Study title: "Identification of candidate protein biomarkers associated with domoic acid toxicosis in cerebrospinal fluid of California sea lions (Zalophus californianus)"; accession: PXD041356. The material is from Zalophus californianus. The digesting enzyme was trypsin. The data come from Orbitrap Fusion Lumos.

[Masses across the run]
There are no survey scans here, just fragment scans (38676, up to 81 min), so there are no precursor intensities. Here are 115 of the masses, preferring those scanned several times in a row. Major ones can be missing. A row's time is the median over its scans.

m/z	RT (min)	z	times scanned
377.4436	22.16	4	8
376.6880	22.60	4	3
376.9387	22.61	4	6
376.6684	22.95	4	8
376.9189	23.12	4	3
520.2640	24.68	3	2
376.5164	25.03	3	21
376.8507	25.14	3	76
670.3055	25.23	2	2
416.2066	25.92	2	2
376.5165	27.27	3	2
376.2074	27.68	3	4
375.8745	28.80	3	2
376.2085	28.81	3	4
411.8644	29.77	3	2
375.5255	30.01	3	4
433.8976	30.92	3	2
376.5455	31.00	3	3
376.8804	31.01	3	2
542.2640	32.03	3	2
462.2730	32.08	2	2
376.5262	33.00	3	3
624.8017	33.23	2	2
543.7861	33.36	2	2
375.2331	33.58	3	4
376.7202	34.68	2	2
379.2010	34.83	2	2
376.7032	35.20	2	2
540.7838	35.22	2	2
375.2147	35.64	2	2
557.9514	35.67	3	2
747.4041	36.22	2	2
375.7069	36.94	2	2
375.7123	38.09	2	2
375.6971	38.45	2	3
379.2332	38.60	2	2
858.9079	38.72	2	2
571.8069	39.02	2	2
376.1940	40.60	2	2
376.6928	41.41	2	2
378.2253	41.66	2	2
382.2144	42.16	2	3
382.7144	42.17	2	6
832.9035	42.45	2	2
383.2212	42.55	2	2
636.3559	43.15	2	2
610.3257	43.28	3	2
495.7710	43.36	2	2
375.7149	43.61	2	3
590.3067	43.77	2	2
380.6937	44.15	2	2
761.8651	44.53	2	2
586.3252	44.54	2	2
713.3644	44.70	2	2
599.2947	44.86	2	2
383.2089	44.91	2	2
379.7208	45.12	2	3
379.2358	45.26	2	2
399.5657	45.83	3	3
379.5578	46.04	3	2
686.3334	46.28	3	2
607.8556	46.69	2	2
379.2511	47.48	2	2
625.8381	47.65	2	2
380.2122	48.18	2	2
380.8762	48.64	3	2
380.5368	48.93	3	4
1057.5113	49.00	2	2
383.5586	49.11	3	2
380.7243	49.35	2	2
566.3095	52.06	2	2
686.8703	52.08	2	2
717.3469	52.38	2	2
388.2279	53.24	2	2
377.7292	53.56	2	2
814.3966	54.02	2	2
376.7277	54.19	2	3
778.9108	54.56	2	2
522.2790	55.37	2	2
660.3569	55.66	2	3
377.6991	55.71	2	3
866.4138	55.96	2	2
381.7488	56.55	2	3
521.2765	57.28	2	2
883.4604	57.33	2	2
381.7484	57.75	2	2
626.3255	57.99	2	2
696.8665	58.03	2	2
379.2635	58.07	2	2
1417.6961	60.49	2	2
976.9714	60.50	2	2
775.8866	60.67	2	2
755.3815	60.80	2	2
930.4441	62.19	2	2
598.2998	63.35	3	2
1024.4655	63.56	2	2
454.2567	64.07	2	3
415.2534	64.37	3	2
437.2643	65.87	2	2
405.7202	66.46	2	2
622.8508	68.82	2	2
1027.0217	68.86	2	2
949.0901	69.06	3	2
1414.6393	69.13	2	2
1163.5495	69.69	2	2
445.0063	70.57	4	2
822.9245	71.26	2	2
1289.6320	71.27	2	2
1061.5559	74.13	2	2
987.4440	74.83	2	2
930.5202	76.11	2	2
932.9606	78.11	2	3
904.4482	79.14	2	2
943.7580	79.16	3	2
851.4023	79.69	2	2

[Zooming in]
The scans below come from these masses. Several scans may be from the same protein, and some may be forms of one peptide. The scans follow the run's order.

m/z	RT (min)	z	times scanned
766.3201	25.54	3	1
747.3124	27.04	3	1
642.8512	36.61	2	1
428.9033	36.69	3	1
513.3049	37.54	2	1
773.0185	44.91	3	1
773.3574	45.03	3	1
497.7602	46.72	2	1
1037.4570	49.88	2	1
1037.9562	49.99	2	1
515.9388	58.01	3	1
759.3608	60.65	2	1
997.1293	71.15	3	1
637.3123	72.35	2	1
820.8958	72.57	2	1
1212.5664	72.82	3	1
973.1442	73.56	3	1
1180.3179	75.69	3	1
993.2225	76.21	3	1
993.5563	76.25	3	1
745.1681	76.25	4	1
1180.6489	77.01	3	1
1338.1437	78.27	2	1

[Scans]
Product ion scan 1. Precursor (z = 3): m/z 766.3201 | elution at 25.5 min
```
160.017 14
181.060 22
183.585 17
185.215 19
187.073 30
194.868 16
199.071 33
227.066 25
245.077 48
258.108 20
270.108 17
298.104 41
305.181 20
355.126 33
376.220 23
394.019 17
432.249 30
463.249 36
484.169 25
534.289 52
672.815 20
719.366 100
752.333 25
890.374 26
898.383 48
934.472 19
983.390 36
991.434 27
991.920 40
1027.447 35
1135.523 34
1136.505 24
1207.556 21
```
Proposed peptides: {"EDAGEYEC[Carbamidomethyl]HASNSQGQASASAK": 0.99}
Protein: Insulin-like growth factor-binding protein 7 (IGFBP7, A0A6J2DG20)
Fragment ions: 187.073 (DA internal) | 227.066 (b2-H2O) | 245.077 (b2) | 258.108 (AGE internal) | 298.104 (b3-H2O) | 305.181 (y3) | 355.126 (b4-H2O) | 376.220 (y4) | 463.249 (y5) | 484.169 (b5-H2O) | 534.289 (y6) | 719.366 (y8) | 752.333 (y15 2+) | 898.383 (y17 2+) | 934.472 (y10) | 991.434 (y19 2+) | 1135.523 (y12)

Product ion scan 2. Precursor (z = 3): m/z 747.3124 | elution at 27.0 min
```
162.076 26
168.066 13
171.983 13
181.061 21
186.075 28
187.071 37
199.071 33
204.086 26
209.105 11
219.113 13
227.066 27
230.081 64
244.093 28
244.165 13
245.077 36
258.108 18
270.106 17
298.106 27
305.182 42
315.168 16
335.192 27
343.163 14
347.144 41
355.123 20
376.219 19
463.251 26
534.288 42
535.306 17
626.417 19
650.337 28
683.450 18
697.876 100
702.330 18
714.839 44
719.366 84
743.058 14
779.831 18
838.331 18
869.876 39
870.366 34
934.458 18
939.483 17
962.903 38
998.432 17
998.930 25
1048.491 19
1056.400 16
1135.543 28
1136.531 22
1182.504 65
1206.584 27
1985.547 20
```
Relative to scan 1, this peptide measures about 57.02 Da lighter. The peaks in common include scan 1's b2, y3, y4, y5, y6, y8, y10 and y12. Shifted by that mass, divided by the ion's charge: scan 1's y17 2+ to 869.876, y19 2+ to 962.903.
Proposed peptides: {"EDAGEYECHASNSQGQASASAK": 0.99}
Protein: Insulin-like growth factor-binding protein 7 (IGFBP7, A0A6J2DG20)
Fragment ions: 227.066 (b2-H2O) | 244.093 (DAG internal) | 245.077 (b2) | 258.108 (AGE internal) | 298.106 (b3-H2O) | 305.182 (y3) | 355.123 (b4-H2O) | 376.219 (y4) | 463.251 (y5) | 534.288 (y6) | 719.366 (y8) | 779.831 (y16-NH3 2+) | 869.876 (y17 2+) | 934.458 (y10) | 962.903 (y19 2+) | 998.432 (y20 2+) | 998.930 (y20 2+ isotope) | 1135.543 (y12)

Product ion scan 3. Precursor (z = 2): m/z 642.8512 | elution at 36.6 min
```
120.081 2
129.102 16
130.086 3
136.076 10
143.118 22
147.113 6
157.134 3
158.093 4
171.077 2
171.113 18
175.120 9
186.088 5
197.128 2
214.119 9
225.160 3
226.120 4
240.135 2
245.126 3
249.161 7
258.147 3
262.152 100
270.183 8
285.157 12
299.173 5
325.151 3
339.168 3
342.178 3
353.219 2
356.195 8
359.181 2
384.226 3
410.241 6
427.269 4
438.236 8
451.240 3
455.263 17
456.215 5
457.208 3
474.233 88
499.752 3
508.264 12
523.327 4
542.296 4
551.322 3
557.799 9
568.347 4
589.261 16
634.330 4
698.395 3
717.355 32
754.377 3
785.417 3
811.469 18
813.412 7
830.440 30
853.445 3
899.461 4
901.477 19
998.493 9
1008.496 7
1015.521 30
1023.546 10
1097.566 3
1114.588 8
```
Proposed peptides: {"GIVNAIKDPDSR": 0.99}
Protein: NADH dehydrogenase [ubiquinone] 1 alpha subcomplex subunit 9, mitochondrial (NDUFA9, A0A6J2D3V4)
Fragment ions: 143.118 (a2) | 158.093 (y1-NH3) | 171.113 (b2) | 175.120 (y1) | 186.088 (NA internal) | 214.119 (VN internal) | 245.126 (y2-NH3) | 262.152 (y2) | 270.183 (b3) | 285.157 (VNA internal) | 299.173 (NAI internal) | 359.181 (y6 2+) | 384.226 (b4) | 427.269 (a5) | 438.236 (b5-NH3) | 451.240 (y8 2+) | 455.263 (b5) | 457.208 (y4-NH3) | 474.233 (y4) | 499.752 (y9-NH3 2+) | 508.264 (y9 2+) | 551.322 (b6-NH3) | 557.799 (y10 2+) | 568.347 (b6) | 589.261 (y5) | 717.355 (y6) | 811.469 (b8) | 813.412 (y7-NH3) | 830.440 (y7) | 901.477 (y8) | 998.493 (y9-NH3) | 1015.521 (y9) | 1023.546 (b10) | 1097.566 (y10-NH3) | 1114.588 (y10)

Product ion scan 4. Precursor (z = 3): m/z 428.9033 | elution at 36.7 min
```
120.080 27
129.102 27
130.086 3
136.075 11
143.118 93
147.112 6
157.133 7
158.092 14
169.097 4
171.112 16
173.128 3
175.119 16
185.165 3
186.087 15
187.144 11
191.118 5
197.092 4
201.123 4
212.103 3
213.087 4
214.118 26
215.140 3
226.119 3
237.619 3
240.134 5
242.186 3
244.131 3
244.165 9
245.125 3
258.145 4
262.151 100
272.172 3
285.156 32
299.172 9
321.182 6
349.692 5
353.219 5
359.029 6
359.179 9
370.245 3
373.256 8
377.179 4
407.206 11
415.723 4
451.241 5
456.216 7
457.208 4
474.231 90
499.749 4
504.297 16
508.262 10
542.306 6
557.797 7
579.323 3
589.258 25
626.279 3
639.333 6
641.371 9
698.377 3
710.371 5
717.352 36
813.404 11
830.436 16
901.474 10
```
Same neutral mass as scan 3, in a different charge state and at about the same time. The peaks in common include that scan's y5, y6, y6 2+, y7, y8, y8 2+, y9 2+ and y10 2+.
Proposed peptides: {"GIVNAIKDPDSR": 0.99}
Protein: NADH dehydrogenase [ubiquinone] 1 alpha subcomplex subunit 9, mitochondrial (NDUFA9, A0A6J2D3V4)
Fragment ions: 143.118 (a2) | 158.092 (y1-NH3) | 171.112 (b2) | 175.119 (y1) | 186.087 (NA internal) | 213.087 (DP internal) | 214.118 (VN internal) | 237.619 (y4 2+) | 242.186 (a3) | 244.131 (KD internal) | 245.125 (y2-NH3) | 262.151 (y2) | 285.156 (VNA internal) | 299.172 (NAI internal) | 359.179 (y6 2+) | 377.179 (y3) | 407.206 (y7-NH3 2+) | 415.723 (y7 2+) | 451.241 (y8 2+) | 456.216 (y4-H2O) | 457.208 (y4-NH3) | 474.231 (y4) | 499.749 (y9-NH3 2+) | 508.262 (y9 2+) | 557.797 (y10 2+) | 589.258 (y5) | 717.352 (y6) | 813.404 (y7-NH3) | 830.436 (y7) | 901.474 (y8)

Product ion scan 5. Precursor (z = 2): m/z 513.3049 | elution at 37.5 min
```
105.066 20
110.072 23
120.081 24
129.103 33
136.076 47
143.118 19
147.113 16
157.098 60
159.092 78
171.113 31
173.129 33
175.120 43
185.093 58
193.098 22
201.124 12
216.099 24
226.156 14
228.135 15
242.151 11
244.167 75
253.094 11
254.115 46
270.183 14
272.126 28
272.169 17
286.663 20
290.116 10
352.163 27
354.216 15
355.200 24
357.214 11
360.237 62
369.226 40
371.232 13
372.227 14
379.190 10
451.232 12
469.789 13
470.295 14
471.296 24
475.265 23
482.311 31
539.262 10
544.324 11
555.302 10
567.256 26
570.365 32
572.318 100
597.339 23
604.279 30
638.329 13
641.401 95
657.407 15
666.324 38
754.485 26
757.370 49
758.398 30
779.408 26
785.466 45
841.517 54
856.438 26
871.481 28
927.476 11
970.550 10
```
Proposed peptides: {"SPSIAVVQPK": 0.99}
Protein: Calcium-binding mitochondrial carrier protein Aralar1 isoform X1 (SLC25A12, A0A6J2CN88)
Fragment ions: 129.103 (y1-H2O) | 147.113 (y1) | 157.098 (a2) | 185.093 (b2) | 226.156 (y2-H2O) | 244.167 (y2) | 254.115 (b3-H2O) | 270.183 (AVV internal) | 272.126 (b3) | 354.216 (y3-H2O) | 355.200 (y3-NH3) | 371.232 (SIAV internal) | 372.227 (y3) | 469.789 (y9 2+) | 470.295 (y9 2+ isotope) | 471.296 (y4) | 570.365 (y5) | 641.401 (y6) | 754.485 (y7) | 841.517 (y8)

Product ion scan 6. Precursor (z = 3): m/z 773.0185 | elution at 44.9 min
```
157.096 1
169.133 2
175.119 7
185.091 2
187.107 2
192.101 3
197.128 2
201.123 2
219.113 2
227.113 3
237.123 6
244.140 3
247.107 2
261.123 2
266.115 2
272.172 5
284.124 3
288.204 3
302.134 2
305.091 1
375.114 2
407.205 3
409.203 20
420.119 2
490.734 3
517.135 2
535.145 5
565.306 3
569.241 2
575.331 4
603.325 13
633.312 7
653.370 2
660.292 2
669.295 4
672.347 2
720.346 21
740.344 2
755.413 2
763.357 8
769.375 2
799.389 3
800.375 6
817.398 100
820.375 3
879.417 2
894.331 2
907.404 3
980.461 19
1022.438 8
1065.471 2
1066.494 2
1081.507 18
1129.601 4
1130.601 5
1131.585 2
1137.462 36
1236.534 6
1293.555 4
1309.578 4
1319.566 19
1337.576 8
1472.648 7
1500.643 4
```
Proposed peptides: {"SRYPVC[Carbamidomethyl]GSDDVTYPSGC[Carbamidomethyl]QLR": 0.99}
Protein: Insulin-like growth factor-binding protein 7 (IGFBP7, A0A6J2DG20)
Fragment ions: 157.096 (PS-CO internal) | 169.133 (PV-CO internal) | 175.119 (y1) | 185.091 (PS internal) | 197.128 (PV internal) | 201.123 (VT internal) | 227.113 (b2-NH3) | 244.140 (b2) | 261.123 (YP internal) | 288.204 (y2) | 305.091 (C[Carbamidomethyl]GS internal) | 375.114 (GSDD internal) | 407.205 (b3) | 409.203 (y7 2+) | 420.119 (C[Carbamidomethyl]GSD internal) | 490.734 (y8 2+) | 569.241 (b10 2+) | 575.331 (a5) | 603.325 (b5) | 633.312 (y5) | 660.292 (b12-H2O 2+) | 669.295 (b12 2+) | 720.346 (y6) | 763.357 (b6) | 799.389 (y7-H2O) | 800.375 (y7-NH3) | 817.398 (y7) | 820.375 (b7) | 879.417 (a8) | 907.404 (b8) | 980.461 (y8) | 1022.438 (b9) | 1081.507 (y9) | 1137.462 (b10) | 1236.534 (b11) | 1309.578 (a12) | 1319.566 (b12-H2O) | 1337.576 (b12) | 1472.648 (a13) | 1500.643 (b13)

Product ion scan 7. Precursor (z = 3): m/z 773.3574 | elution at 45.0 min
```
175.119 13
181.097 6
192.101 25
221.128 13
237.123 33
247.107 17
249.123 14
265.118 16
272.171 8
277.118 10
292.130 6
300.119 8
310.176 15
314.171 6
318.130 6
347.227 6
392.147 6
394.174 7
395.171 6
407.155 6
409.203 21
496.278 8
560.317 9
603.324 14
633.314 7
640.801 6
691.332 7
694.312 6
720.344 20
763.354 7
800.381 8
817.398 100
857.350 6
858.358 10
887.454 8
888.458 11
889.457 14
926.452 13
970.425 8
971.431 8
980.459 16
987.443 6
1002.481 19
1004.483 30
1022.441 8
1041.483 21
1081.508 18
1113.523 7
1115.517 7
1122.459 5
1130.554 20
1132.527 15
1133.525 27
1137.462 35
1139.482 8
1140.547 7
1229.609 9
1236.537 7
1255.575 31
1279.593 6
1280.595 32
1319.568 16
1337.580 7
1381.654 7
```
Proposed peptides: {"SRYPVC[Carbamidomethyl]GSDDVTYPSGC[Carbamidomethyl]QLR picked at isotope +1": 0.90}
Protein: Insulin-like growth factor-binding protein 7 (IGFBP7, A0A6J2DG20)
Fragment ions: 175.119 (y1) | 409.203 (y7 2+) | 603.324 (b5) | 633.314 (y5) | 720.344 (y6) | 763.354 (b6) | 817.398 (y7) | 980.459 (y8) | 1022.441 (b9) | 1081.508 (y9) | 1137.462 (b10) | 1236.537 (b11) | 1319.568 (b12-H2O) | 1337.580 (b12)

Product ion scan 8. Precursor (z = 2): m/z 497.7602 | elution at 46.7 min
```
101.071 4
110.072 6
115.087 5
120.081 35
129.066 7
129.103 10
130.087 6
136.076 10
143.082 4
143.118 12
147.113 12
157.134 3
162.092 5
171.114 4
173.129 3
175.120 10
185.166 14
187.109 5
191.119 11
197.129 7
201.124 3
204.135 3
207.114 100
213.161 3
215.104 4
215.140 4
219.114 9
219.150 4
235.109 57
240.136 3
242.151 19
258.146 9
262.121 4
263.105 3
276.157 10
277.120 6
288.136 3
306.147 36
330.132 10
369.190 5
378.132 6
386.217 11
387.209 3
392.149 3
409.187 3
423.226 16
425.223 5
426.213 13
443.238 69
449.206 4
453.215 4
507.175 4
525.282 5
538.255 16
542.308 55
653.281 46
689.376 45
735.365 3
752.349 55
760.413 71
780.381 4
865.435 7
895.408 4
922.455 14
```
Proposed peptides: {"SFAFVGPNR": 0.99}
Protein: NADH dehydrogenase [ubiquinone] 1 alpha subcomplex subunit 9, mitochondrial (NDUFA9, A0A6J2D3V4)
Fragment ions: 120.081 (immonium F) | 175.120 (y1) | 191.119 (FA-CO internal) | 207.114 (a2) | 219.114 (FA internal) | 235.109 (b2) | 288.136 (b3-H2O) | 306.147 (b3) | 369.190 (y3-NH3) | 386.217 (y3) | 425.223 (a4) | 426.213 (y4-NH3) | 443.238 (y4) | 453.215 (b4) | 525.282 (y5-NH3) | 542.308 (y5) | 689.376 (y6) | 760.413 (y7)
Apparently also in the isolation window: AGLVDDFEK, charge 2, m/z 497.25; its peaks: 129.066 (b2) | 147.113 (y1) | 242.151 (b3) | 276.157 (y2) | 423.226 (y3) | 538.255 (y4) | 653.281 (y5) | 752.349 (y6) | 865.435 (y7) | 922.455 (y8)

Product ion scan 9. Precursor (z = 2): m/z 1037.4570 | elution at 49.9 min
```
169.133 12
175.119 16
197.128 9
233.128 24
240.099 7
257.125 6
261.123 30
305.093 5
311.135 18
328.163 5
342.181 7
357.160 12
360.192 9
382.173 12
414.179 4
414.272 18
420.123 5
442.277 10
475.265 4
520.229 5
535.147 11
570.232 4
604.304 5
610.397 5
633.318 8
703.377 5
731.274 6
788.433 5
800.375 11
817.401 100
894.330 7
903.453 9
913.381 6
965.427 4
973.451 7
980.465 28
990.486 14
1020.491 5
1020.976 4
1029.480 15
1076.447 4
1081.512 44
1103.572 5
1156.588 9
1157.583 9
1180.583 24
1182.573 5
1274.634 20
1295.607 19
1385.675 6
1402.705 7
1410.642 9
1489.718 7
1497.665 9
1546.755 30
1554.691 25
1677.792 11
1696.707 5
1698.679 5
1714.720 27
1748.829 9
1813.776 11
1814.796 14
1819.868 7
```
Against scan 6, the neutral mass is about 243.13 Da lighter. The peaks in common include scan 6's y1, y5, y7, y8 and y9. Moved by the same mass: scan 6's b5 to 360.192 (b3 here), b6 to 520.229 (b4 here), b10 to 894.330 (b8 here).
Proposed peptides: {"YPVC[Carbamidomethyl]GSDDVTYPSGC[Carbamidomethyl]QLR": 0.99}
Protein: Insulin-like growth factor-binding protein 7 (IGFBP7, A0A6J2DG20)
Fragment ions: 169.133 (PV-CO internal) | 175.119 (y1) | 197.128 (PV internal) | 233.128 (a2) | 261.123 (b2) | 305.093 (C[Carbamidomethyl]GS internal) | 342.181 (b3-H2O) | 357.160 (PVC[Carbamidomethyl] internal) | 360.192 (b3) | 414.179 (PVC[Carbamidomethyl]G internal) | 520.229 (b4) | 633.318 (y5) | 800.375 (y7-NH3) | 817.401 (y7) | 894.330 (b8) | 980.465 (y8) | 1076.447 (b10-H2O) | 1081.512 (y9) | 1180.583 (y10) | 1295.607 (y11) | 1410.642 (y12) | 1497.665 (y13) | 1554.691 (y14) | 1696.707 (y15-H2O) | 1714.720 (y15) | 1813.776 (y16)

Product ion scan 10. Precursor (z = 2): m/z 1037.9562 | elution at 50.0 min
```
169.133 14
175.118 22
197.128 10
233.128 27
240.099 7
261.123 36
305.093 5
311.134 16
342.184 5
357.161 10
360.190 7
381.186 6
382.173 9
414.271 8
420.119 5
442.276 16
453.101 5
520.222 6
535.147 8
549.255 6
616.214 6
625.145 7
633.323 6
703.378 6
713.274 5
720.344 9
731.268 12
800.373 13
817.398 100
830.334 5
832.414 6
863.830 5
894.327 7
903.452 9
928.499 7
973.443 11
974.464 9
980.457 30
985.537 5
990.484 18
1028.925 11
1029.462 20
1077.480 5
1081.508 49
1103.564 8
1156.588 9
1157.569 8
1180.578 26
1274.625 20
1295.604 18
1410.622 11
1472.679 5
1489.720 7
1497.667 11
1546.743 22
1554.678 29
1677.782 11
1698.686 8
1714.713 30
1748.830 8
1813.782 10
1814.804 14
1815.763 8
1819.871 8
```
Proposed peptides: {"YPVC[Carbamidomethyl]GSDDVTYPSGC[Carbamidomethyl]QLR picked at isotope +1": 0.99}
Protein: Insulin-like growth factor-binding protein 7 (IGFBP7, A0A6J2DG20)
Fragment ions: 169.133 (PV-CO internal) | 175.118 (y1) | 197.128 (PV internal) | 233.128 (a2) | 261.123 (b2) | 305.093 (C[Carbamidomethyl]GS internal) | 342.184 (b3-H2O) | 357.161 (PVC[Carbamidomethyl] internal) | 360.190 (b3) | 420.119 (C[Carbamidomethyl]GSD internal) | 520.222 (b4) | 720.344 (y6) | 800.373 (y7-NH3) | 817.398 (y7) | 894.327 (b8) | 980.457 (y8) | 1081.508 (y9) | 1180.578 (y10) | 1295.604 (y11) | 1410.622 (y12) | 1497.667 (y13) | 1554.678 (y14) | 1714.713 (y15) | 1813.782 (y16)

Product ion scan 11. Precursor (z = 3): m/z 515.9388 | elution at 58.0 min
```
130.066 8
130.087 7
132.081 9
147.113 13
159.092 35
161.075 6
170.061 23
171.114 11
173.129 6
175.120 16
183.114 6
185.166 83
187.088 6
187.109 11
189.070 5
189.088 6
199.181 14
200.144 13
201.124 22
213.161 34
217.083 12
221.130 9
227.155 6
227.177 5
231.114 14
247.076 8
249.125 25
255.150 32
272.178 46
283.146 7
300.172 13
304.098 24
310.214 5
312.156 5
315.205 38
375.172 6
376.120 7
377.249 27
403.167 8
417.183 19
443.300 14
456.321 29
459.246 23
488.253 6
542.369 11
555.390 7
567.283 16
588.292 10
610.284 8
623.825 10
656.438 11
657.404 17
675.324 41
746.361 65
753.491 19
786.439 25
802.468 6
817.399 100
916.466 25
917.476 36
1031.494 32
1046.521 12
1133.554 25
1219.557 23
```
Proposed peptides: {"WLLSEMEDVKPAK": 0.99}
Protein: NADH dehydrogenase [ubiquinone] 1 alpha subcomplex subunit 9, mitochondrial (NDUFA9, A0A6J2D3V4)
Fragment ions: 130.087 (y1-NH3) | 147.113 (y1) | 159.092 (immonium W) | 201.124 (y2-NH3) | 272.178 (a2) | 300.172 (b2) | 315.205 (y3) | 376.120 (MED internal) | 443.300 (y4) | 459.246 (y8 2+) | 542.369 (y5) | 567.283 (y10 2+) | 623.825 (y11 2+) | 657.404 (y6) | 786.439 (y7) | 917.476 (y8) | 1046.521 (y9) | 1133.554 (y10)
Apparently also in the isolation window: IVIGMDVAASEFHR, charge 3, m/z 515.60; its peaks: 175.120 (y1) | 213.161 (b2) | 588.292 (y4) | 675.324 (y5) | 746.361 (y6) | 817.399 (y7) | 916.466 (y8) | 1031.494 (y9) | 1219.557 (y11)

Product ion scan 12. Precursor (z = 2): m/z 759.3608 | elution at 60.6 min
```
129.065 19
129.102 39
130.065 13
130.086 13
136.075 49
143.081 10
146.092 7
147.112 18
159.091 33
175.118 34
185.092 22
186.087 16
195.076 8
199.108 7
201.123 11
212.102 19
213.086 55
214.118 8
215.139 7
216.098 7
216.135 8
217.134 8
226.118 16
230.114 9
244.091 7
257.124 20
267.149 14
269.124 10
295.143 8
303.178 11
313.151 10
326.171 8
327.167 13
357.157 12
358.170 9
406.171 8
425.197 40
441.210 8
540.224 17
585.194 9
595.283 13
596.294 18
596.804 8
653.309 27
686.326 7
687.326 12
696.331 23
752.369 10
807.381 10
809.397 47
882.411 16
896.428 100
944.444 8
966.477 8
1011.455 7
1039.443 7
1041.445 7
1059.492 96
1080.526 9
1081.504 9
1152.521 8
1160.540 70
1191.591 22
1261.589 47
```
Proposed peptides: {"AGQTTYSGVIDCFR": 0.99}
Protein: Calcium-binding mitochondrial carrier protein Aralar1 isoform X1 (SLC25A12, A0A6J2CN88)
Fragment ions: 129.065 (b2) | 136.075 (immonium Y) | 175.118 (y1) | 186.087 (GQ internal) | 212.102 (QT-H2O internal) | 230.114 (QT internal) | 257.124 (b3) | 358.170 (b4) | 425.197 (y3) | 441.210 (b5-H2O) | 540.224 (y4) | 653.309 (y5) | 686.326 (y12-H2O 2+) | 752.369 (y6) | 809.397 (y7) | 896.428 (y8) | 1059.492 (y9) | 1160.540 (y10) | 1261.589 (y11)

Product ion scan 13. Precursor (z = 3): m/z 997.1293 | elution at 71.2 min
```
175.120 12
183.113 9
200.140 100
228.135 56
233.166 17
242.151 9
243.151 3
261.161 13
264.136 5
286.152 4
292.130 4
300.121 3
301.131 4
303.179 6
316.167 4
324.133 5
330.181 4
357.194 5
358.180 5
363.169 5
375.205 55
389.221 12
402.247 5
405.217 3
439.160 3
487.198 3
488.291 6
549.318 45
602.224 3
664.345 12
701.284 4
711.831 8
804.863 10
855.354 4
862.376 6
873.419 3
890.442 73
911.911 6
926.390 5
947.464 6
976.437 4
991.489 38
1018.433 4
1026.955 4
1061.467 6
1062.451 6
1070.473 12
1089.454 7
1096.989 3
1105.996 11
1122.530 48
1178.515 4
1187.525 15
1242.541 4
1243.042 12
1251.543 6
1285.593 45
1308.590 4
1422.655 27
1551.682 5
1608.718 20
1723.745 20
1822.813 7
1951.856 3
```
Proposed peptides: {"NIFLQYASTEVDGEHYMTPEDFVQR": 0.99}
Protein: Calcium-binding mitochondrial carrier protein Aralar1 isoform X1 (SLC25A12, A0A6J2CN88)
Fragment ions: 175.120 (y1) | 200.140 (a2) | 228.135 (b2) | 233.166 (IF-CO internal) | 242.151 (LQ internal) | 261.161 (IF internal) | 264.136 (QY-CO internal) | 286.152 (y2-NH3) | 292.130 (QY internal) | 301.131 (HY internal) | 303.179 (y2) | 324.133 (GEH internal) | 357.194 (b3-H2O) | 358.180 (b3-NH3) | 363.169 (QYA internal) | 375.205 (b3) | 389.221 (FLQ internal) | 402.247 (y3) | 405.217 (LQY internal) | 439.160 (DGEH internal) | 487.198 (GEHY internal) | 488.291 (b4) | 549.318 (y4) | 664.345 (y5) | 711.831 (y11 2+) | 804.863 (y13 2+) | 862.376 (y14 2+) | 873.419 (y7-NH3) | 890.442 (y7) | 911.911 (y15 2+) | 976.437 (y16 2+) | 991.489 (y8) | 1026.955 (y17 2+) | 1061.467 (y18-H2O 2+) | 1070.473 (y18 2+) | 1096.989 (y19-H2O 2+) | 1105.996 (y19 2+) | 1122.530 (y9) | 1178.515 (y20-H2O 2+) | 1187.525 (y20 2+) | 1242.541 (y21-H2O 2+) | 1243.042 (y21-NH3 2+) | 1251.543 (y21 2+) | 1285.593 (y10) | 1422.655 (y11) | 1608.718 (y13) | 1723.745 (y14) | 1822.813 (y15) | 1951.856 (y16)

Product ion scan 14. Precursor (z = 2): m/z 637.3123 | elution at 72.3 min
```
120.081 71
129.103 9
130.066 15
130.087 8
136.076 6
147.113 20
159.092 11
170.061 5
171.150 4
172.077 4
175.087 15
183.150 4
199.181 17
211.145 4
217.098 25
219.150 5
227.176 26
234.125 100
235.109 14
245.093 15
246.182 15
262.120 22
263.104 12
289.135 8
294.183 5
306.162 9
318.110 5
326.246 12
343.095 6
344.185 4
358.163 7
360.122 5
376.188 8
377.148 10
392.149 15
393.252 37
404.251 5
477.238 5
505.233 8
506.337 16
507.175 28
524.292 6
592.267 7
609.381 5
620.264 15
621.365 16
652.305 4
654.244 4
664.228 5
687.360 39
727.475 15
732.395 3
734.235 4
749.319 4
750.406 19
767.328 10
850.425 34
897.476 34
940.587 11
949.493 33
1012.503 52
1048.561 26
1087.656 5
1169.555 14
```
Proposed peptides: {"NFDFEDIFVK": 0.99}
Protein: NADH dehydrogenase [ubiquinone] 1 alpha subcomplex subunit 9, mitochondrial (NDUFA9, A0A6J2D3V4)
Fragment ions: 120.081 (immonium F) | 129.103 (y1-H2O) | 130.087 (y1-NH3) | 147.113 (y1) | 234.125 (a2) | 235.109 (FD-CO internal) | 245.093 (b2-NH3) | 246.182 (y2) | 262.120 (b2) | 263.104 (FD internal) | 358.163 (EDI internal) | 360.122 (b3-NH3) | 376.188 (DIF internal) | 377.148 (b3) | 392.149 (DFE internal) | 393.252 (y3) | 505.233 (FEDI internal) | 506.337 (y4) | 507.175 (DFED internal) | 621.365 (y5) | 732.395 (y6-H2O) | 750.406 (y6) | 897.476 (y7) | 1012.503 (y8)
Apparently also in the isolation window: LLVVYPWTQR, charge 2, m/z 637.87; its peaks: 227.176 (b2) | 326.246 (b3) | 687.360 (y5) | 850.425 (y6) | 949.493 (y7) | 1048.561 (y8)

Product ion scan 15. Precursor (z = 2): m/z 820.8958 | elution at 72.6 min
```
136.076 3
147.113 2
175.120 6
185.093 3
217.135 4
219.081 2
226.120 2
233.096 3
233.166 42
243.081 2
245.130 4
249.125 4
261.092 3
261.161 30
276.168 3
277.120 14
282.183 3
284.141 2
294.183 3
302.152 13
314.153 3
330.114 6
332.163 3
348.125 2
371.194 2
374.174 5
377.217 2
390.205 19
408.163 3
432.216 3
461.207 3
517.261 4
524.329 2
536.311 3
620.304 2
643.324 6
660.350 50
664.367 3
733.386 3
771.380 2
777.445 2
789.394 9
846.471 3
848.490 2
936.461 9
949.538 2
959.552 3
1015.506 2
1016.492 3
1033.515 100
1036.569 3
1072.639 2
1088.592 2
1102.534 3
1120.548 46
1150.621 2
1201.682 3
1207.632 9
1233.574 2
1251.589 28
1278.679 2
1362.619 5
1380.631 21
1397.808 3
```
Proposed peptides: {"LFEMSPFEPWTTR": 0.99}
Protein: NADH dehydrogenase [ubiquinone] 1 alpha subcomplex subunit 9, mitochondrial (NDUFA9, A0A6J2D3V4)
Fragment ions: 175.120 (y1) | 185.093 (SP internal) | 217.135 (PF-CO internal) | 219.081 (MS internal) | 233.096 (EM-CO internal) | 233.166 (a2) | 243.081 (EM-H2O internal) | 245.130 (PF internal) | 249.125 (FE-CO internal) | 261.092 (EM internal) | 261.161 (b2) | 276.168 (y2) | 277.120 (FE internal) | 284.141 (PW internal) | 314.153 (SPF-H2O internal) | 330.114 (EMS-H2O internal) | 332.163 (SPF internal) | 348.125 (EMS internal) | 374.174 (PFE internal) | 377.217 (y3) | 390.205 (b3) | 408.163 (FEM internal) | 461.207 (SPFE internal) | 517.261 (y8 2+) | 643.324 (y5-NH3) | 660.350 (y5) | 771.380 (y6-H2O) | 789.394 (y6) | 936.461 (y7) | 1015.506 (y8-H2O) | 1016.492 (y8-NH3) | 1033.515 (y8) | 1102.534 (y9-H2O) | 1120.548 (y9) | 1233.574 (y10-H2O) | 1251.589 (y10) | 1362.619 (y11-H2O) | 1380.631 (y11)

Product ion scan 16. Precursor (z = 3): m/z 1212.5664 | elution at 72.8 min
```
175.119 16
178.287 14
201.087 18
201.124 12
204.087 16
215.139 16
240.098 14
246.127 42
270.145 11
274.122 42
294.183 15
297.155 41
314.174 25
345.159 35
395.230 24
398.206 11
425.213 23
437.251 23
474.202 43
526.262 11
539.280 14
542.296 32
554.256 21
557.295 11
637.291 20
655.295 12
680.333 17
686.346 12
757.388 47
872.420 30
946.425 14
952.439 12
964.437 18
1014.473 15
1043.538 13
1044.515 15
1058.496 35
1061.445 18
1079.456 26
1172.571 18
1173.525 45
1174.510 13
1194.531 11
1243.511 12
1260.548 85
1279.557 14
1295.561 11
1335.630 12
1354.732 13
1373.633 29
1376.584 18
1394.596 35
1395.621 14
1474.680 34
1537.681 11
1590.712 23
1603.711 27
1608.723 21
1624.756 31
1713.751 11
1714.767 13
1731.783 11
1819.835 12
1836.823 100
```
Proposed peptides: {"EALKDEYDDLSDLTPAQQETLSDWDSQFTFK": 0.99}
Protein: Membrane-associated progesterone receptor component 1 (PGRMC1, A0A6J2EDB0)
Fragment ions: 201.087 (b2) | 201.124 (LS internal) | 215.139 (LT internal) | 270.145 (b5-H2O 2+) | 294.183 (y2) | 297.155 (PAQ internal) | 314.174 (b3) | 395.230 (y3) | 398.206 (TPAQ internal) | 425.213 (PAQQ internal) | 474.202 (b8-NH3 2+) | 539.280 (b5-H2O) | 542.296 (y4) | 554.256 (PAQQE internal) | 557.295 (b5) | 686.346 (b6) | 757.388 (y6) | 872.420 (y7) | 946.425 (b8-H2O) | 964.437 (b8) | 1014.473 (y17 2+) | 1058.496 (y8) | 1061.445 (b9-H2O) | 1079.456 (b9) | 1173.525 (y9) | 1174.510 (b10-H2O) | 1243.511 (y10-NH3) | 1260.548 (y10) | 1279.557 (b11) | 1373.633 (y11) | 1376.584 (b12-H2O) | 1394.596 (b12) | 1474.680 (y12) | 1590.712 (b14-H2O) | 1603.711 (y13) | 1608.723 (b14) | 1713.751 (y14-H2O) | 1714.767 (y14-NH3) | 1731.783 (y14)

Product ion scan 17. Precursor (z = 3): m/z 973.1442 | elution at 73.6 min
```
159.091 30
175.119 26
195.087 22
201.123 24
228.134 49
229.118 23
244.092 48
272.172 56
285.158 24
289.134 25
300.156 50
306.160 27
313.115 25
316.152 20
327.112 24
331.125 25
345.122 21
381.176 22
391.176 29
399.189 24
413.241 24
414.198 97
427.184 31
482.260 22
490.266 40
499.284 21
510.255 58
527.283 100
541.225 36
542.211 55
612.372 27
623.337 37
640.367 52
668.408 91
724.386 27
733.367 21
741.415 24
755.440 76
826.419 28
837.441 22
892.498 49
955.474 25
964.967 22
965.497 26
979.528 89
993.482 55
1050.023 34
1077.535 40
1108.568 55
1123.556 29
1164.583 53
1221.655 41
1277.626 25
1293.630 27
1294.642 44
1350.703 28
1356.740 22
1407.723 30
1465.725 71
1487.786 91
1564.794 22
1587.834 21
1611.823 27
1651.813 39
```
Proposed peptides: {"QDSIDLFLGNYSVDELESHSPLSVPR": 0.99}
Protein: Phosphatidylinositol-3-phosphatase SAC1 (SACM1L, A0A6J2C3R1)
Fragment ions: 175.119 (y1) | 201.123 (SI internal) | 229.118 (ID internal) | 244.092 (b2) | 272.172 (y2) | 285.158 (LGN internal) | 313.115 (b3-H2O) | 316.152 (DSI internal) | 331.125 (b3) | 427.184 (b4-NH3) | 490.266 (y9 2+) | 541.225 (b5-H2O) | 542.211 (b5-NH3) | 668.408 (y6) | 733.367 (y13 2+) | 755.440 (y7) | 826.419 (y15 2+) | 892.498 (y8) | 964.967 (y17 2+) | 979.528 (y9) | 993.482 (y18 2+) | 1050.023 (y19 2+) | 1108.568 (y10) | 1123.556 (y20 2+) | 1221.655 (y11) | 1350.703 (y12) | 1465.725 (y13) | 1564.794 (y14) | 1651.813 (y15)

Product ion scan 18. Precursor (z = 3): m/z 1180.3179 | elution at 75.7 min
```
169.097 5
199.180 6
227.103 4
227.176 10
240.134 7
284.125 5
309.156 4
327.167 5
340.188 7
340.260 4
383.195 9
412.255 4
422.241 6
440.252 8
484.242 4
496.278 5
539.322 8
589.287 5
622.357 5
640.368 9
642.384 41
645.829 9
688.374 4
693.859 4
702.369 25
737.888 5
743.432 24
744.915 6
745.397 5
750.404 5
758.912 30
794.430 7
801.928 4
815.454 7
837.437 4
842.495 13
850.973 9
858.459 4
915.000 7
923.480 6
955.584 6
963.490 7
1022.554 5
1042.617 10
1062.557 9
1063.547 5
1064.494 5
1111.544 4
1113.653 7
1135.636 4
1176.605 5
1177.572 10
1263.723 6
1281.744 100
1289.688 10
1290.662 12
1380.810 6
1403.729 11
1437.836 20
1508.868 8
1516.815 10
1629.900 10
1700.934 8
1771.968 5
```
Proposed peptides: {"LLLADENGHVGGINLLAAGAMAGVPAASLVTPADVIK": 0.98}
Protein: Calcium-binding mitochondrial carrier protein Aralar1 isoform X1 (SLC25A12, A0A6J2CN88)
Fragment ions: 169.097 (PA internal) | 199.180 (a2) | 227.176 (b2) | 240.134 (PAA internal) | 284.125 (PAD internal) | 327.167 (PAAS internal) | 340.260 (b3) | 383.195 (PADV internal) | 412.255 (NLLA internal) | 440.252 (PAASL internal) | 496.278 (PADVI internal) | 539.322 (PAASLV internal) | 642.384 (y6) | 693.859 (b14-NH3 2+) | 702.369 (b14 2+) | 743.432 (y7) | 750.404 (b15-NH3 2+) | 758.912 (b15 2+) | 815.454 (b16 2+) | 842.495 (y8) | 850.973 (b17 2+) | 915.000 (b19 2+) | 955.584 (y9) | 963.490 (b9) | 1042.617 (y10) | 1062.557 (b10) | 1113.653 (y11) | 1176.605 (b12) | 1263.723 (y13-H2O) | 1281.744 (y13) | 1289.688 (b13) | 1380.810 (y14) | 1403.729 (b14) | 1437.836 (y15) | 1508.868 (y16) | 1516.815 (b15) | 1629.900 (b16) | 1700.934 (b17) | 1771.968 (b18)

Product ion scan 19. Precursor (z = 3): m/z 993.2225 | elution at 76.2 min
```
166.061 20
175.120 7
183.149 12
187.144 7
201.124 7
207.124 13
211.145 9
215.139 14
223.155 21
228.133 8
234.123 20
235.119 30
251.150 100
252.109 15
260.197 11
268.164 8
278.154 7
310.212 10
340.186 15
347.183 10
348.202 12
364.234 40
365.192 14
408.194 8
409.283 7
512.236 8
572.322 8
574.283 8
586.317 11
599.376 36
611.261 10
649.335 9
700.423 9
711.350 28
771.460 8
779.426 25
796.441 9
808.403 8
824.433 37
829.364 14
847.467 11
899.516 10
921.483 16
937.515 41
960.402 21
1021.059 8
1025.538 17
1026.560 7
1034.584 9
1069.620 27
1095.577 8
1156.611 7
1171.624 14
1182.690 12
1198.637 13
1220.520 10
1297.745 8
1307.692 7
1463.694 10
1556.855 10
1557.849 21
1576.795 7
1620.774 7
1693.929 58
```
Proposed peptides: {"LHITDMLLPHLPGLEDLGIQATPLELK": 0.99}
Protein: NADH dehydrogenase [ubiquinone] 1 alpha subcomplex subunit 9, mitochondrial (NDUFA9, A0A6J2D3V4)
Fragment ions: 183.149 (LP-CO internal) | 187.144 (IT-CO internal) | 207.124 (PH-CO internal) | 211.145 (LP internal) | 215.139 (IT internal) | 223.155 (a2) | 235.119 (PH internal) | 251.150 (b2) | 260.197 (y2) | 268.164 (LPG internal) | 340.186 (PLE internal) | 348.202 (LPH internal) | 364.234 (b3) | 512.236 (PGLED internal) | 586.317 (b10 2+) | 599.376 (y5) | 700.423 (y6) | 711.350 (b6) | 771.460 (y7) | 796.441 (a7) | 824.433 (b7) | 847.467 (y16 2+) | 899.516 (y8) | 937.515 (b8) | 1021.059 (y19 2+) | 1034.584 (b9) | 1069.620 (y10) | 1095.577 (b20-NH3 2+) | 1171.624 (b10) | 1182.690 (y11) | 1297.745 (y12) | 1307.692 (y24 2+) | 1693.929 (y16)
Apparently also in the isolation window: HNIMDFAMPYFIQVMK, charge 2, m/z 992.98; its peaks: 252.109 (b2) | 278.154 (y2) | 365.192 (b3) | 611.261 (b5) | 829.364 (b7) | 960.402 (b8) | 1220.520 (b10)

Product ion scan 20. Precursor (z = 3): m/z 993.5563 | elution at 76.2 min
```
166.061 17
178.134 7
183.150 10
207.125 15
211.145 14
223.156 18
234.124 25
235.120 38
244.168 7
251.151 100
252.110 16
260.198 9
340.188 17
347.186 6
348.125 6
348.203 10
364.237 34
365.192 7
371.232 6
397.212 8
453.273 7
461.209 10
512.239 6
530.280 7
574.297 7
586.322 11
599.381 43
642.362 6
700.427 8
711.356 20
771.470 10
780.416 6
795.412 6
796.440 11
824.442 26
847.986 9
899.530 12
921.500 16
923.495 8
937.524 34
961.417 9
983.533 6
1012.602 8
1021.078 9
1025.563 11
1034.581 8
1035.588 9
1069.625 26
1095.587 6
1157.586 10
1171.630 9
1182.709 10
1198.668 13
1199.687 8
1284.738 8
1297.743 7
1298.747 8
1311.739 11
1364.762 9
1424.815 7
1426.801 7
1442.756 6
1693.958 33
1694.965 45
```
Proposed peptides: {"LHITDMLLPHLPGLEDLGIQATPLELK picked at isotope +1": 0.99}
Protein: NADH dehydrogenase [ubiquinone] 1 alpha subcomplex subunit 9, mitochondrial (NDUFA9, A0A6J2D3V4)
Fragment ions: 183.150 (LP-CO internal) | 207.125 (PH-CO internal) | 211.145 (LP internal) | 223.156 (a2) | 235.120 (PH internal) | 251.151 (b2) | 260.198 (y2) | 340.188 (PLE internal) | 348.125 (TDM internal) | 348.203 (LPH internal) | 364.237 (b3) | 371.232 (y3-H2O) | 397.212 (PGLE internal) | 453.273 (PLEL internal) | 461.209 (ITDM internal) | 512.239 (PGLED internal) | 586.322 (b10 2+) | 599.381 (y5) | 700.427 (y6) | 711.356 (b6) | 771.470 (y7) | 796.440 (a7) | 824.442 (b7) | 899.530 (y8) | 937.524 (b8) | 983.533 (b18 2+) | 1012.602 (y9) | 1021.078 (y19 2+) | 1034.581 (b9) | 1035.588 (b9 isotope) | 1069.625 (y10) | 1095.587 (b20-NH3 2+) | 1171.630 (b10) | 1182.709 (y11) | 1199.687 (y22 2+) | 1284.738 (b11) | 1297.743 (y12) | 1298.747 (y12 isotope) | 1426.801 (y13) | 1693.958 (y16) | 1694.965 (y16 isotope)

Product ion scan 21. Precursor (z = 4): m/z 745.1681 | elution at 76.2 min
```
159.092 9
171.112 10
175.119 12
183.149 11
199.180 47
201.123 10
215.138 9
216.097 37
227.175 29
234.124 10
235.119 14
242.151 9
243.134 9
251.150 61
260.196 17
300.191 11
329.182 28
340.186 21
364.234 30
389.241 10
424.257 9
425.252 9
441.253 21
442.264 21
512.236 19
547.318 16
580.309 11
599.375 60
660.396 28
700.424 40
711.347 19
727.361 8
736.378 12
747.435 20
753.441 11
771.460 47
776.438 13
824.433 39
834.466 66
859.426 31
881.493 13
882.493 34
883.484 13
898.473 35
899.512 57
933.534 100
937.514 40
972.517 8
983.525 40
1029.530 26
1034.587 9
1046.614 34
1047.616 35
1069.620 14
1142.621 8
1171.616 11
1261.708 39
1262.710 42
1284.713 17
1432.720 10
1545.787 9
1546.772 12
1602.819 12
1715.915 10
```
The same neutral mass as scan 19, at another charge and at about the same time. Recurring here: that scan's b7, b8, y2, y5, y6, y7, y8 and y10.
Proposed peptides: {"LHITDMLLPHLPGLEDLGIQATPLELK": 0.99}
Protein: NADH dehydrogenase [ubiquinone] 1 alpha subcomplex subunit 9, mitochondrial (NDUFA9, A0A6J2D3V4)
Fragment ions: 171.112 (GL internal) | 215.138 (IT internal) | 235.119 (PH internal) | 242.151 (IQ internal) | 243.134 (LE internal) | 251.150 (b2) | 260.196 (y2) | 300.191 (y5 2+) | 340.186 (PLE internal) | 364.234 (b3) | 389.241 (y3) | 441.253 (y8-H2O 2+) | 512.236 (PGLED internal) | 580.309 (b5) | 599.375 (y5) | 700.424 (y6) | 711.347 (b6) | 771.460 (y7) | 776.438 (b14 2+) | 824.433 (b7) | 882.493 (y8-NH3) | 898.473 (b16 2+) | 899.512 (y8) | 937.514 (b8) | 983.525 (b18 2+) | 1069.620 (y10) | 1284.713 (b11)
Apparently also in the isolation window: LISQIVSSITASLR, charge 2, m/z 744.44; its peaks: 175.119 (y1) | 227.175 (b2) | 442.264 (b4) | 547.318 (y5) | 747.435 (y7) | 834.466 (y8) | 933.534 (y9) | 1046.614 (y10) | 1261.708 (y12)

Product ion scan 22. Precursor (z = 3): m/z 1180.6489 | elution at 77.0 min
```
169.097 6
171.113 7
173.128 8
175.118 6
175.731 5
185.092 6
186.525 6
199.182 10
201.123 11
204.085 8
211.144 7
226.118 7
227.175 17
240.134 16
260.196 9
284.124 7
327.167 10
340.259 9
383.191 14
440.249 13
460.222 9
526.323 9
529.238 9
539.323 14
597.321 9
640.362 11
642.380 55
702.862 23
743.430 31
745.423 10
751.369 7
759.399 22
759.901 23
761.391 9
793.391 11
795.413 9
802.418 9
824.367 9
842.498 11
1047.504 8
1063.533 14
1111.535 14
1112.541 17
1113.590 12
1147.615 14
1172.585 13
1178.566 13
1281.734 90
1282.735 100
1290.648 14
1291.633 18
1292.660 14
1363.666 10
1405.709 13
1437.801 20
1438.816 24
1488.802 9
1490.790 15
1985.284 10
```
Compared with scan 18, the neutral mass is about 0.99 Da heavier. Recurring here: scan 18's b2, b3, y6, y7, y8 and y13. Moved by the same mass, divided by the ion's charge: scan 18's b10 to 1063.533, b14 2+ to 702.862, b15 2+ to 759.399.
Proposed peptides: {"LLLADEN[Deamidated]GHVGGINLLAAGAMAGVPAASLVTPADVIK": 0.80, "anything else": 0.20}
Protein: Calcium-binding mitochondrial carrier protein Aralar1 isoform X1 (SLC25A12, A0A6J2CN88), if the peptide is right
Fragment ions: 199.182 (a2) | 227.175 (b2) | 240.134 (PAA internal) | 260.196 (y2) | 284.124 (PAD internal) | 327.167 (PAAS internal) | 340.259 (b3) | 383.191 (PADV internal) | 440.249 (PAASL internal) | 526.323 (b5) | 642.380 (y6) | 702.862 (b14 2+) | 743.430 (y7) | 759.399 (b15 2+) | 759.901 (b15 2+ isotope) | 842.498 (y8) | 1063.533 (b10) | 1281.734 (y13) | 1282.735 (y13 isotope) | 1290.648 (b13)

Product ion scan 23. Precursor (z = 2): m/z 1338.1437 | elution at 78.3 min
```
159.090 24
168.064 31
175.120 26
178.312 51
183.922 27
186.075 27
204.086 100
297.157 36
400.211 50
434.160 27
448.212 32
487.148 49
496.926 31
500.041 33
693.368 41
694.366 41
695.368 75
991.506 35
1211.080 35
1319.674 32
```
Proposed peptides: none found

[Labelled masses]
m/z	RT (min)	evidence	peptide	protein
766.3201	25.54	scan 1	EDAGEYEC[Carbamidomethyl]HASNSQGQASASAK	IGFBP7
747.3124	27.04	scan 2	EDAGEYECHASNSQGQASASAK	IGFBP7
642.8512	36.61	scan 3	GIVNAIKDPDSR	NDUFA9
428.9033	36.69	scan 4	GIVNAIKDPDSR	NDUFA9
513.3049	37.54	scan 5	SPSIAVVQPK	SLC25A12
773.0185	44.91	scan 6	SRYPVC[Carbamidomethyl]GSDDVTYPSGC[Carbamidomethyl]QLR	IGFBP7
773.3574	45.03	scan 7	SRYPVC[Carbamidomethyl]GSDDVTYPSGC[Carbamidomethyl]QLR picked at isotope +1	IGFBP7
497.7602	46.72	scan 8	SFAFVGPNR	NDUFA9
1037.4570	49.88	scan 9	YPVC[Carbamidomethyl]GSDDVTYPSGC[Carbamidomethyl]QLR	IGFBP7
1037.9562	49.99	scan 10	YPVC[Carbamidomethyl]GSDDVTYPSGC[Carbamidomethyl]QLR picked at isotope +1	IGFBP7
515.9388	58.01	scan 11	WLLSEMEDVKPAK	NDUFA9
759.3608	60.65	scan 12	AGQTTYSGVIDCFR	SLC25A12
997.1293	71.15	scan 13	NIFLQYASTEVDGEHYMTPEDFVQR	SLC25A12
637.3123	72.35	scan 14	NFDFEDIFVK	NDUFA9
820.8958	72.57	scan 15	LFEMSPFEPWTTR	NDUFA9
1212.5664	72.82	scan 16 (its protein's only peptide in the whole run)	EALKDEYDDLSDLTPAQQETLSDWDSQFTFK	PGRMC1 (rests on one peptide)
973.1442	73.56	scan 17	QDSIDLFLGNYSVDELESHSPLSVPR	SACM1L
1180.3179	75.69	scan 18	LLLADENGHVGGINLLAAGAMAGVPAASLVTPADVIK	SLC25A12
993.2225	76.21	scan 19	LHITDMLLPHLPGLEDLGIQATPLELK	NDUFA9
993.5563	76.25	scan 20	LHITDMLLPHLPGLEDLGIQATPLELK picked at isotope +1	NDUFA9
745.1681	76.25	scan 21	LHITDMLLPHLPGLEDLGIQATPLELK	NDUFA9
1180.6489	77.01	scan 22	LLLADEN[Deamidated]GHVGGINLLAAGAMAGVPAASLVTPADVIK (uncertain)	SLC25A12, if the peptide is right
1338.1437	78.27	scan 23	unknown	-

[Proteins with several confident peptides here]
- Scans 1, 2, 6, 7, 9 and 10: 3 peptides of Insulin-like growth factor-binding protein 7 (IGFBP7, A0A6J2DG20). These scans cover residues 115-134 and 241-262 of its 270 residues.
- Scans 3, 4, 8, 11, 14, 15, 19, 20 and 21: 6 peptides of NADH dehydrogenase [ubiquinone] 1 alpha subcomplex subunit 9, mitochondrial (NDUFA9, A0A6J2D3V4). These scans cover residues 138-147, 248-259, 262-270, 304-316, 322-348 and 361-373 of its 377 residues.
- Scans 5, 12, 13 and 18: 4 peptides of Calcium-binding mitochondrial carrier protein Aralar1 isoform X1 (SLC25A12, A0A6J2CN88). These scans cover residues 20-44, 509-545, 554-567 and 664-673 of its 680 residues. Scan 22 may belong here too.